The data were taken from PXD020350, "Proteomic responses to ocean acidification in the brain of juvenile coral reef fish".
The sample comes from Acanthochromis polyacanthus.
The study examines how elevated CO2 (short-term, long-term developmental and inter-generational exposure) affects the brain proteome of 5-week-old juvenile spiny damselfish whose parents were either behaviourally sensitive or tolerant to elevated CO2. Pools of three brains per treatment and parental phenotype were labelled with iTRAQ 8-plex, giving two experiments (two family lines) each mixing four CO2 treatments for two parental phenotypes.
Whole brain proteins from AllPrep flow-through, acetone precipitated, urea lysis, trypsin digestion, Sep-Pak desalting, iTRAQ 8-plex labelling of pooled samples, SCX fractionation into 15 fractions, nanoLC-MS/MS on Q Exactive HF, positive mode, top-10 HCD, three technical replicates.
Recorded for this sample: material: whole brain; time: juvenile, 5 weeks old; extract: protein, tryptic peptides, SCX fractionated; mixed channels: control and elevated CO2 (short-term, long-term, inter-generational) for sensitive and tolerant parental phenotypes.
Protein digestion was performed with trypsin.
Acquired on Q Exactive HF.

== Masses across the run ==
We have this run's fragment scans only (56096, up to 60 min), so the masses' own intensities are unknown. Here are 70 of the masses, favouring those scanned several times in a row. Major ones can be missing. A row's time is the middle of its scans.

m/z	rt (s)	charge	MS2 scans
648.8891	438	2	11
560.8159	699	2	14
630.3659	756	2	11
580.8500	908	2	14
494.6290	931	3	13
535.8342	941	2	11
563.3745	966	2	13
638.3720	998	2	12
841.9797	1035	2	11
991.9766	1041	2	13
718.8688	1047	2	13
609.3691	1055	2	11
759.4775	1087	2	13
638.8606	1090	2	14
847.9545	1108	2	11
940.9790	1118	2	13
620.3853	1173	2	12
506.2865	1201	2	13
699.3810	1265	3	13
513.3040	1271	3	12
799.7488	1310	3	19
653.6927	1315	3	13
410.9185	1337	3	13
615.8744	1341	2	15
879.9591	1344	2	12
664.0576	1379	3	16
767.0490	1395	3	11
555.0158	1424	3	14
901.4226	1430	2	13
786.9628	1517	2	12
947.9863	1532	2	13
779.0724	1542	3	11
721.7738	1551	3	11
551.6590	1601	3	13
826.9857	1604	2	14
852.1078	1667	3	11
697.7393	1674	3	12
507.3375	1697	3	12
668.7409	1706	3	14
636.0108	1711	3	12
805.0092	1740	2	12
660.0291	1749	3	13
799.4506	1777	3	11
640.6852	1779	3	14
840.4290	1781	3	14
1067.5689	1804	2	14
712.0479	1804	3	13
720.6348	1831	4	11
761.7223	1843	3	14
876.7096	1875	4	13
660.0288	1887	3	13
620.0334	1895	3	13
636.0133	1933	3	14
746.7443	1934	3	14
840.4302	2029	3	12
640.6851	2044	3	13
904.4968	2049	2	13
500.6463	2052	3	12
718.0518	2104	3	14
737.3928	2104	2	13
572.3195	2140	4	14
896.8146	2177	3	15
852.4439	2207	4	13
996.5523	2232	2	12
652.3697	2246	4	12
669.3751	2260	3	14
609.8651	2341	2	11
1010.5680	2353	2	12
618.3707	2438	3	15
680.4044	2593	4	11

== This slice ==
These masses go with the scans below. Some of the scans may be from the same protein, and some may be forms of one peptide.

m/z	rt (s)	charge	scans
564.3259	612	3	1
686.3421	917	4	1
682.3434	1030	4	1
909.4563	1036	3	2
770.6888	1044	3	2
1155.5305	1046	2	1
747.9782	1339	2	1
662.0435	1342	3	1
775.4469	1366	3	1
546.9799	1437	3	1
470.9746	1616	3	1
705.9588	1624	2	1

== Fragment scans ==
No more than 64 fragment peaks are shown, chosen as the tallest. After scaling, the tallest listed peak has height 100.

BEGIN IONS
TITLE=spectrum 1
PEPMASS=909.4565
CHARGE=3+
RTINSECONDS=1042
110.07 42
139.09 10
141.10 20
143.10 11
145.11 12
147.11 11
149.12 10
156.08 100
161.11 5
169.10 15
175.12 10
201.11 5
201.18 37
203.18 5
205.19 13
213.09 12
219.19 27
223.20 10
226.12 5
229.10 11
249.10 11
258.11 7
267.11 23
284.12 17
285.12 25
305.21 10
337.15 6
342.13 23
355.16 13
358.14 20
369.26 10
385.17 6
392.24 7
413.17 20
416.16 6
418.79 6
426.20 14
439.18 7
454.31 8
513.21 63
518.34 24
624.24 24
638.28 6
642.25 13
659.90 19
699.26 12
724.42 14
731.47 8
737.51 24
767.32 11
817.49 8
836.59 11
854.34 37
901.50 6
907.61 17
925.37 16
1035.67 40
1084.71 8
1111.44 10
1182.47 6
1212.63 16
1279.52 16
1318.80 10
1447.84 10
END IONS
Call: [+304.2054]-K[+304.2054]VAQPADEPAGEAPDEPMEH
Estimated probability: 0.99
Other possibilities: none in contention
Identified fragments:
y1	156.08
y2	285.12
y3	416.16
y4	513.21
y5	642.25
y7	854.34
y8	925.37
y10	1111.44
y11	1182.47
y12	1279.52
b1	737.51
b1 2+	369.26
b2	836.59
b2 2+	418.79
b3	907.61
b3 2+	454.31
b4	1035.67
b4 2+	518.34
b7	1318.80
b7 2+	659.90
b8	1447.84
b8 2+	724.42
b12 2+	901.50
y2-H2O	267.11
y5-H2O	624.24
b18-H2O 2+	1212.63
internal PA-CO	141.10
internal PA	169.10
internal PM-CO	201.11
internal PD	213.09
internal QP	226.12
internal PM	229.10
internal AGE	258.11
internal PAD	284.12
internal DEP	342.13
internal EPAG	355.16
internal EPM	358.14
internal PADE	413.17
internal PAGEA	426.20
internal PDEP	439.18
internal PDEPME	699.26
Imm-H	110.07
tag ion	305.21

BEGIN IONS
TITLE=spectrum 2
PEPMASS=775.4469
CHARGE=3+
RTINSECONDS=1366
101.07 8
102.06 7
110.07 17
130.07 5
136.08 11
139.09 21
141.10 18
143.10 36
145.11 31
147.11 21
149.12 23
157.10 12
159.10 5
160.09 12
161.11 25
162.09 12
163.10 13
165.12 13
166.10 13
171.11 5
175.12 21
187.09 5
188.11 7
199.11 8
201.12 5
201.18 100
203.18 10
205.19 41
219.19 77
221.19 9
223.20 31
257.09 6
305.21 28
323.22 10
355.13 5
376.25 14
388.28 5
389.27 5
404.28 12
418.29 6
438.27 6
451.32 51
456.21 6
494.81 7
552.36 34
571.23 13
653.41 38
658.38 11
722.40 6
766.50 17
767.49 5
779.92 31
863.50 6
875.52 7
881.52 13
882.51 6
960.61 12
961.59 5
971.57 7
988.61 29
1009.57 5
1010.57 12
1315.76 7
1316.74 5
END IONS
Call: [+304.2054]-ALRETLPTEQDLTTK[+304.2054]
Estimated probability: 0.99
Other possibilities: none in contention
Identified fragments:
y1	451.32
y2	552.36
y3	653.41
y4	766.50
y5	881.52
y6	1009.57
b1	376.25
b3 2+	323.22
b5	875.52
b5 2+	438.27
b6	988.61
b6 2+	494.81
b9	1315.76
b9 2+	658.38
b10 2+	722.40
b11 2+	779.92
y5-H2O	863.50
b6-NH3	971.57
a6	960.61
internal PTEQ	456.21
internal PTEQD	571.23
Imm-Q	101.07
Imm-E	102.06
tag ion	305.21

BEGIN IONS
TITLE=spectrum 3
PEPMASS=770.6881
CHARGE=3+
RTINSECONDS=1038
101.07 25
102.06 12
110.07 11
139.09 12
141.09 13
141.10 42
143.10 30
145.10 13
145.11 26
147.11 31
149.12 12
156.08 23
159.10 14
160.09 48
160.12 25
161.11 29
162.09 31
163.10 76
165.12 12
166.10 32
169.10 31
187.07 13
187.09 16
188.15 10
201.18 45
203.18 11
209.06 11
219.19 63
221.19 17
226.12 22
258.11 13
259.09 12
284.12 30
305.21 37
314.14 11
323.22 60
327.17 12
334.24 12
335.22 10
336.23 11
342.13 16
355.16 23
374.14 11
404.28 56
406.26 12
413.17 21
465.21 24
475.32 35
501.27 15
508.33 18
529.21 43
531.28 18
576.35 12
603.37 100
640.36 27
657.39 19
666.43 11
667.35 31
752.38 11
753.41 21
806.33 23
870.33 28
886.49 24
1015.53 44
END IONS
Call: [+304.2054]-VAQPADEPAGEAPDEPM[+15.9949]EH
Estimated probability: 0.90
Other possibilities: none in contention
Identified fragments:
y1	156.08
y4	529.21
y7	870.33
b1	404.28
b2	475.32
b3	603.37
b6	886.49
b7	1015.53
y4-CH4SO	465.21
y7-CH4SO	806.33
internal PAG	226.12
internal AGE	258.11
internal PAD	284.12
internal DEP	342.13
internal EPAG	355.16
internal EPM[+15.9949]	374.14
internal PADE	413.17
Imm-Q	101.07
Imm-E	102.06
Imm-H	110.07
tag ion	305.21

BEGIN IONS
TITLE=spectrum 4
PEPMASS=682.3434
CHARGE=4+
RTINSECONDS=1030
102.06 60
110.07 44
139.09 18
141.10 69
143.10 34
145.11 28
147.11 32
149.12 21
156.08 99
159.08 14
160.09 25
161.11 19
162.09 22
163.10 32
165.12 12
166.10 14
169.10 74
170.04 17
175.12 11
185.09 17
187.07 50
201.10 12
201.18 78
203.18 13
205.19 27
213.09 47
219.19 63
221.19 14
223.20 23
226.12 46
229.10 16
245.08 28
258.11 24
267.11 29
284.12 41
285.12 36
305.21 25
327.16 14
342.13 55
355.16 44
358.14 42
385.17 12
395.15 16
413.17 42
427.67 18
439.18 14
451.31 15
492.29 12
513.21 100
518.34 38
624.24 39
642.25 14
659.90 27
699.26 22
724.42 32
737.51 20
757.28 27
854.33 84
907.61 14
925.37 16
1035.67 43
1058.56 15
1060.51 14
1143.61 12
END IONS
The same neutral mass as scan 1, at another charge and at about the same time. The peaks in common include that scan's b7 2+, b8 2+, y1, y2, y4, y5, y7 and y8.
Call: [+304.2054]-K[+304.2054]VAQPADEPAGEAPDEPMEH
Estimated probability: 0.99
Other possibilities: none in contention
Identified fragments:
y1	156.08
y2	285.12
y4	513.21
y5	642.25
y6	757.28
y7	854.33
y7 2+	427.67
y8	925.37
b1	737.51
b3	907.61
b4	1035.67
b4 2+	518.34
b7 2+	659.90
b8 2+	724.42
y2-H2O	267.11
y5-H2O	624.24
internal PAG	226.12
internal AGE	258.11
internal PAD	284.12
internal DEP	342.13
internal EPAG	355.16
internal EPM	358.14
internal PADE	413.17
internal PDEP	439.18
internal PDEPME	699.26
Imm-E	102.06
Imm-H	110.07
tag ion	305.21

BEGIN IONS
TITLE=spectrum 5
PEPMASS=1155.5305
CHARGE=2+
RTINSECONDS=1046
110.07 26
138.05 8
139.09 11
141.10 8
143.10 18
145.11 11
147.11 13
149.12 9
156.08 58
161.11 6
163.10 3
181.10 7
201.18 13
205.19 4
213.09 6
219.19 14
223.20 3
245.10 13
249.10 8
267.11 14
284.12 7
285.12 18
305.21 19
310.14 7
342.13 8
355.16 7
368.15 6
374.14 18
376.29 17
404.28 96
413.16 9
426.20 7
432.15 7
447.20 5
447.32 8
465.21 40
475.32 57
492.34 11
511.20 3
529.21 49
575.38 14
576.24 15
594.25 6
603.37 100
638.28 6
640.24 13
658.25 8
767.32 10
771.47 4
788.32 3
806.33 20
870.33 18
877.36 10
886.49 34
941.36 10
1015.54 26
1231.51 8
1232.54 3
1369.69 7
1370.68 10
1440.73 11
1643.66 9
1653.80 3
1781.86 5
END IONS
Same neutral mass as scan 3, in a different charge state and at about the same time. Recurring here: that scan's b1, b2, b3, b6, b7, y1, y4 and y7.
Call: [+304.2054]-VAQPADEPAGEAPDEPM[+15.9949]EH
Estimated probability: 0.99
Other possibilities: none in contention
Identified fragments:
y1	156.08
y2	285.12
y3	432.15
y4	529.21
y5	658.25
y7	870.33
y8	941.36
b1	404.28
b2	475.32
b3	603.37
b5	771.47
b6	886.49
b7	1015.54
b11	1369.69
b12	1440.73
b15	1781.86
y2-H2O	267.11
y3-CH4SO	368.15
y4-CH4SO	465.21
y4-H2O	511.20
y5-CH4SO	594.25
y5-H2O	640.24
y7-CH4SO	806.33
a1	376.29
a2	447.32
a3	575.38
internal PD	213.09
internal PM[+15.9949]	245.10
internal PAD	284.12
internal DEP	342.13
internal EPAG	355.16
internal EPM[+15.9949]	374.14
internal PADE	413.16
internal PAGEA	426.20
Imm-H	110.07
tag ion	305.21

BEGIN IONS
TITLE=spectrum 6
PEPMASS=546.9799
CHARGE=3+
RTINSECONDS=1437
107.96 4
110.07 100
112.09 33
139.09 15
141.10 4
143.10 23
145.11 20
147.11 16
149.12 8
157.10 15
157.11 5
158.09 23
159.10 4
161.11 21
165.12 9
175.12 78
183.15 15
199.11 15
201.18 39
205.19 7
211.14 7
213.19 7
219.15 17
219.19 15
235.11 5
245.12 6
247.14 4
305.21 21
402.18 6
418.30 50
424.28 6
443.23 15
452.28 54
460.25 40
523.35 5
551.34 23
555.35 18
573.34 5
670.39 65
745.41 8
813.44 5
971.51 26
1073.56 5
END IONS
Call: [+304.2054]-FVFDRPLPTSR
Estimated probability: 0.99
Other possibilities: none in contention
Identified fragments:
y1	175.12
y4	460.25
y5	573.34
y6	670.39
b1	452.28
b2	551.34
b4	813.44
y1-H2O	157.11
y1-NH3	158.09
y2-NH3	245.12
y4-NH3	443.23
a1	424.28
a2	523.35
Imm-R-NH3	112.09
tag ion	305.21

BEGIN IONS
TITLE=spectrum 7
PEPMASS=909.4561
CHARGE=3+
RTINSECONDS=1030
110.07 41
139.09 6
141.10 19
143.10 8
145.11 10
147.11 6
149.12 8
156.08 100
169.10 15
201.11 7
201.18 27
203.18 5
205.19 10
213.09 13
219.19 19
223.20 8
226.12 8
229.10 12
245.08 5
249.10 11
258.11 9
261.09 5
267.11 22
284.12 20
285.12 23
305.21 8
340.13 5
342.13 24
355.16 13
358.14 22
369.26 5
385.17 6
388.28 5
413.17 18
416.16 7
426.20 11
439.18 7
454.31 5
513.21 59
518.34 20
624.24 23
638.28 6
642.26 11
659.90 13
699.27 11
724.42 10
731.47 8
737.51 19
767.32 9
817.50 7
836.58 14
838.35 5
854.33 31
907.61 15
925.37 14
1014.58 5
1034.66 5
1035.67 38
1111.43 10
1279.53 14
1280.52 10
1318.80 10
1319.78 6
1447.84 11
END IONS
The same precursor as scan 1 and at about the same time. The peaks in common include that scan's y2, y3, y4, y5, y7, y8, y10 and y12.
Call: [+304.2054]-K[+304.2054]VAQPADEPAGEAPDEPMEH
Estimated probability: 0.99
Other possibilities: none in contention
Identified fragments:
y1	156.08
y2	285.12
y3	416.16
y4	513.21
y5	642.26
y7	854.33
y8	925.37
y10	1111.43
y12	1279.53
b1	737.51
b1 2+	369.26
b2	836.58
b3	907.61
b3 2+	454.31
b4	1035.67
b4 2+	518.34
b7	1318.80
b7 2+	659.90
b8	1447.84
b8 2+	724.42
y2-H2O	267.11
y5-H2O	624.24
internal PA-CO	141.10
internal PA	169.10
internal PM-CO	201.11
internal PD	213.09
internal QP	226.12
internal PM	229.10
internal DE	245.08
internal AGE	258.11
internal ME	261.09
internal PAD	284.12
internal EPM-H2O	340.13
internal DEP	342.13
internal EPAG	355.16
internal EPM	358.14
internal PADE	413.17
internal PAGEA	426.20
internal PDEP	439.18
internal PDEPME	699.27
Imm-H	110.07
tag ion	305.21

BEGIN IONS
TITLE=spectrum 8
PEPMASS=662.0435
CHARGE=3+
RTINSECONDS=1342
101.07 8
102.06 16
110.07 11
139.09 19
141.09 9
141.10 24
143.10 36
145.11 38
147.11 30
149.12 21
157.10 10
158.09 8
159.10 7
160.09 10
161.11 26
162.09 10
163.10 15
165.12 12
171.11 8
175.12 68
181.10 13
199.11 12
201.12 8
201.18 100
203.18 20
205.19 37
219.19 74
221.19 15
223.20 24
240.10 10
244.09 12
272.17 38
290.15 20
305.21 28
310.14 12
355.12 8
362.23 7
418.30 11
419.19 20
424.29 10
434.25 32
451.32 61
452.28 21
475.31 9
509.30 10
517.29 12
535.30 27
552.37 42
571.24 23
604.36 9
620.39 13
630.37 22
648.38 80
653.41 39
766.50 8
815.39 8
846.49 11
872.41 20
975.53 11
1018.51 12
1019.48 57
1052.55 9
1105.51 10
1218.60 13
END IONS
Compared with scan 2, the neutral mass is about 340.21 Da lighter. Shared peaks include scan 2's y1, y2, y3 and y4. Moved by the same mass: that scan's b5 to 535.30 (b2 here), b6 to 648.38 (b3 here), b9 to 975.53 (b6 here).
Call: [+304.2054]-ETLPTEQDLTTK[+304.2054]
Estimated probability: 0.90
Other possibilities: none in contention
Identified fragments:
y1	451.32
y2	552.37
y3	653.41
y4	766.50
b1	434.25
b2	535.30
b3	648.38
b5	846.49
b6	975.53
b8	1218.60
b2-H2O	517.29
b3-H2O	630.37
a3	620.39
internal PTEQD	571.24
Imm-Q	101.07
Imm-E	102.06
tag ion	305.21

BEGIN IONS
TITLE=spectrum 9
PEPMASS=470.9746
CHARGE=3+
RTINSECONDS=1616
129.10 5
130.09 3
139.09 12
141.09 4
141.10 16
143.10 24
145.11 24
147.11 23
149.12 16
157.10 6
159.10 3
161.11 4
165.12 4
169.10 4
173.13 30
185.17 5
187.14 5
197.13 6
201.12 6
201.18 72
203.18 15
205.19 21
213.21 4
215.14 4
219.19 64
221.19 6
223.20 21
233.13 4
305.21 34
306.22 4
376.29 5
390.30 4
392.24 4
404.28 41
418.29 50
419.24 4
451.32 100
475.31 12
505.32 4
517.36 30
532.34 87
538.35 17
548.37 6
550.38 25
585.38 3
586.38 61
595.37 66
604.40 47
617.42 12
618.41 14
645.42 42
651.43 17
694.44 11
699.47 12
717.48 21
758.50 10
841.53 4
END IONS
Call: [+304.2054]-LVSLVGSK[+304.2054]
Estimated probability: 0.99
Other possibilities: none in contention
Identified fragments:
y1	451.32
y2	538.35
y3	595.37
y4	694.44
b1	418.29
b2	517.36
b3	604.40
b4	717.48
b3-H2O	586.38
b4-H2O	699.47
a1	390.30
tag ion	305.21
Probable second peptide in the scan: [+304.2054]-VAGILTVK[+304.2054], charge 3, m/z 470.32; its peaks: b2 475.31, b3 532.34, y2 550.38, b4 645.42, y3 651.43, b5 758.50

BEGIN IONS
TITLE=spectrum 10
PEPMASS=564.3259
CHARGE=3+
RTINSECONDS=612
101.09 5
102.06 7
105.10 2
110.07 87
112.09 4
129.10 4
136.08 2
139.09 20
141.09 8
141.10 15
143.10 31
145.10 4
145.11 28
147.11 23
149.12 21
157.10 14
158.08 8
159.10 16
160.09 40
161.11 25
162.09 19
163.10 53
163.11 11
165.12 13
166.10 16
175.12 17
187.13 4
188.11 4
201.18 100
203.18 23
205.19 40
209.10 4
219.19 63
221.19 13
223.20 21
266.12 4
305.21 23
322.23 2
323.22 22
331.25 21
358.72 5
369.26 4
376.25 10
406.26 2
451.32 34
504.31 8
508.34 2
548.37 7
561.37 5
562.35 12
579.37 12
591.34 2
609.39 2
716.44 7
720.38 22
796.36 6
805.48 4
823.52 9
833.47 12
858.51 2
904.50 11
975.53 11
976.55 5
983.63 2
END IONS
Call: [+304.2054]-AQSELAAHQK[+304.2054]
Estimated probability: 0.99
Other possibilities: none in contention
Identified fragments:
y1	451.32
y2	579.37
y3	716.44
y3 2+	358.72
y5	858.51
b1	376.25
b2	504.31
b3	591.34
b4	720.38
b5	833.47
b6	904.50
b7	975.53
y2-H2O	561.37
y2-NH3	562.35
Imm-E	102.06
Imm-H	110.07
tag ion	305.21

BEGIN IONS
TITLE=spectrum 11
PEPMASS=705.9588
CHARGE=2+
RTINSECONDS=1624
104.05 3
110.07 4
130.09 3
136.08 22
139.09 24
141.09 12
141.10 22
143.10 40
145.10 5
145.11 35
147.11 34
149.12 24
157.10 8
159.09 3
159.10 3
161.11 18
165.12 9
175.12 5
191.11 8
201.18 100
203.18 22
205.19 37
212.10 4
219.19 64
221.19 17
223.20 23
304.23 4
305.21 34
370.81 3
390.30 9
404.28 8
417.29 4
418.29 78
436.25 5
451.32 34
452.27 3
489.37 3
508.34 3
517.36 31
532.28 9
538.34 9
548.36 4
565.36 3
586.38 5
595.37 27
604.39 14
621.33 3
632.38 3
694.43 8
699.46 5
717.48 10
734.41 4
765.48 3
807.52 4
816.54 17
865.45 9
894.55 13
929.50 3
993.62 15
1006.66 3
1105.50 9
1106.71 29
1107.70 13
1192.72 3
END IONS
The same neutral mass as scan 9, at another charge and at about the same time. Shared peaks include that scan's b1, b2, b3, b4, y1, y2, y3 and y4.
Call: [+304.2054]-LVSLVGSK[+304.2054]
Estimated probability: 0.99
Other possibilities: none in contention
Identified fragments:
y1	451.32
y2	538.34
y3	595.37
y4	694.43
y5	807.52
y6	894.55
y7	993.62
b1	418.29
b2	517.36
b3	604.39
b4	717.48
b5	816.54
b3-H2O	586.38
b4-H2O	699.46
a1	390.30
a2	489.37
tag ion	305.21

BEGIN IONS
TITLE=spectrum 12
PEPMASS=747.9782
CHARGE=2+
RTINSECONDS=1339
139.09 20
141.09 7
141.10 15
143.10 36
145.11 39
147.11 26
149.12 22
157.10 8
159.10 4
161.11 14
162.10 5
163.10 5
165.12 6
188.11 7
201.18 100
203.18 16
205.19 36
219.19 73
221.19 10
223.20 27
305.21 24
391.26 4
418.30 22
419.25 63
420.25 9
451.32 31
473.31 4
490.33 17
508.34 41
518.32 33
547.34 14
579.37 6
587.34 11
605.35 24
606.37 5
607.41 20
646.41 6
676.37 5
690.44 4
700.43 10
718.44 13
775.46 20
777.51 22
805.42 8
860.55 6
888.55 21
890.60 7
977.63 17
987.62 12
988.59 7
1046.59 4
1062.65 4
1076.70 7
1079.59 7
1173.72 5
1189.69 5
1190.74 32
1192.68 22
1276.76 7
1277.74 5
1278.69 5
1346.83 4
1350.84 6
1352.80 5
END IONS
Call: [+304.2054]-NVSIGIVGK[+304.2054]
Estimated probability: 0.99
Other possibilities: none in contention
Identified fragments:
y1	451.32
y2	508.34
y3	607.41
y5	777.51
y6	890.60
y7	977.63
y8	1076.70
b1	419.25
b2	518.32
b3	605.35
b4	718.44
b5	775.46
b6	888.55
b7	987.62
b3-H2O	587.34
b4-H2O	700.43
a1	391.26
a2	490.33
a4	690.44
a6	860.55
tag ion	305.21

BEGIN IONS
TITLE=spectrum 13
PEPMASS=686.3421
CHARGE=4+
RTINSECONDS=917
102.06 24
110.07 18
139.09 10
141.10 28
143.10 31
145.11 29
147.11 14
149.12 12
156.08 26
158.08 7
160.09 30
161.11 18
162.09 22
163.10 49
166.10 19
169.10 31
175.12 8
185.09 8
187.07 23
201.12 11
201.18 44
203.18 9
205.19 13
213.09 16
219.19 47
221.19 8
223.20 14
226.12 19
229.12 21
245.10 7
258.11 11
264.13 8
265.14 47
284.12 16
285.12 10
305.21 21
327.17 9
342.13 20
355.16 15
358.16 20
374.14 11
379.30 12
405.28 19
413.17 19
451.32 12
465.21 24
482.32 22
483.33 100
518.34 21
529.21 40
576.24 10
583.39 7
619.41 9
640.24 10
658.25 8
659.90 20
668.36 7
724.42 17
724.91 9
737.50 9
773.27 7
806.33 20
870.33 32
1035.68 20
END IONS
Against scan 1, this peptide measures about 15.99 Da heavier. Shared peaks include scan 1's b1, b4, b4 2+, b7 2+, b8 2+, y1 and y2. Moved by the same mass: that scan's y4 to 529.21, y5 to 658.25, y7 to 870.33.
Call: [+304.2054]-K[+304.2054]VAQPADEPAGEAPDEPM[+15.9949]EH
Estimated probability: 0.99
Other possibilities: none in contention
Identified fragments:
y1	156.08
y2	285.12
y4	529.21
y5	658.25
y6	773.27
y7	870.33
b1	737.50
b4	1035.68
b4 2+	518.34
b7 2+	659.90
b8 2+	724.42
y4-CH4SO	465.21
y5-H2O	640.24
y7-CH4SO	806.33
Imm-E	102.06
Imm-H	110.07
tag ion	305.21

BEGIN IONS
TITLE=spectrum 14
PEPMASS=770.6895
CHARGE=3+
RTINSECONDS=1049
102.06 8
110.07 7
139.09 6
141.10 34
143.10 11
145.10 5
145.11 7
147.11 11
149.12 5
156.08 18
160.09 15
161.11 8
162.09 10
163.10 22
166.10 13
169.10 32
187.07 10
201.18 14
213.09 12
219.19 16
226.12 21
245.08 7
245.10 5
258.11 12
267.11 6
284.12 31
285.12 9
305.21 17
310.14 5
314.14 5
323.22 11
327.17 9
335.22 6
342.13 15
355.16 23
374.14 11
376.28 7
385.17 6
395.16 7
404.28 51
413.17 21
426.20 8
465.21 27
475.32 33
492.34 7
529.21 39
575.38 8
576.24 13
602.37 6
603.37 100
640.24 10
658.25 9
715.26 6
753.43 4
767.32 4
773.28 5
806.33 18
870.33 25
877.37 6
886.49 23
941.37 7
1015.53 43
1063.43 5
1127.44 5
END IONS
The same neutral mass as scan 5, at another charge and at about the same time. Recurring here: scan 5's b6, b7, y1, y2, y4, y5, y7 and y8.
Call: [+304.2054]-VAQPADEPAGEAPDEPM[+15.9949]EH
Estimated probability: 0.99
Other possibilities: none in contention
Identified fragments:
y1	156.08
y2	285.12
y4	529.21
y5	658.25
y6	773.28
y7	870.33
y8	941.37
y10	1127.44
b1	404.28
b2	475.32
b3	603.37
b6	886.49
b7	1015.53
y2-H2O	267.11
y4-CH4SO	465.21
y5-H2O	640.24
y7-CH4SO	806.33
y8-CH4SO	877.37
y10-CH4SO	1063.43
a1	376.28
a3	575.38
internal PA-CO	141.10
internal PA	169.10
internal AD	187.07
internal PD	213.09
internal QP	226.12
internal DE	245.08
internal PM[+15.9949]	245.10
internal AGE	258.11
internal PAD	284.12
internal DEP	342.13
internal EPAG	355.16
internal EPM[+15.9949]	374.14
internal PADE	413.17
internal PAGEA	426.20
internal PDEPM[+15.9949]E	715.26
Imm-E	102.06
Imm-H	110.07
tag ion	305.21

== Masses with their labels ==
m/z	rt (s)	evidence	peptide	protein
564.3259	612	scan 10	[+304.2054]-AQSELAAHQK[+304.2054]	Proteasome subunit alpha type (A0A3Q1EZV2)
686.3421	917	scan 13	[+304.2054]-K[+304.2054]VAQPADEPAGEAPDEPM[+15.9949]EH	Proteasome subunit alpha type (A0A3Q1EZV2)
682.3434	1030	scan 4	[+304.2054]-K[+304.2054]VAQPADEPAGEAPDEPMEH	Proteasome subunit alpha type (A0A3Q1EZV2)
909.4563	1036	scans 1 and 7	[+304.2054]-K[+304.2054]VAQPADEPAGEAPDEPMEH	Proteasome subunit alpha type (A0A3Q1EZV2)
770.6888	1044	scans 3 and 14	[+304.2054]-VAQPADEPAGEAPDEPM[+15.9949]EH	Proteasome subunit alpha type (A0A3Q1EZV2)
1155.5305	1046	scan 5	[+304.2054]-VAQPADEPAGEAPDEPM[+15.9949]EH	Proteasome subunit alpha type (A0A3Q1EZV2)
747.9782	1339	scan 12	[+304.2054]-NVSIGIVGK[+304.2054]	Proteasome subunit alpha type (A0A3Q1EZV2)
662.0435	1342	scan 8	[+304.2054]-ETLPTEQDLTTK[+304.2054]	Proteasome subunit alpha type (A0A3Q1EZV2)
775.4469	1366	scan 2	[+304.2054]-ALRETLPTEQDLTTK[+304.2054]	Proteasome subunit alpha type (A0A3Q1EZV2)
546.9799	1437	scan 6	[+304.2054]-FVFDRPLPTSR	Proteasome subunit alpha type (A0A3Q1EZV2)
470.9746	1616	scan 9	[+304.2054]-LVSLVGSK[+304.2054]	Proteasome subunit alpha type (A0A3Q1EZV2)
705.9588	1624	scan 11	[+304.2054]-LVSLVGSK[+304.2054]	Proteasome subunit alpha type (A0A3Q1EZV2)

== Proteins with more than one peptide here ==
- Scans 1, 2, 3, 4, 5, 6, 7, 8, 9, 10, 11, 12, 13 and 14: 8 peptides of Proteasome subunit alpha type (A0A3Q1EZV2). These scans cover residues 52-61, 97-115, 194-217 and 243-262 of its 262 residues.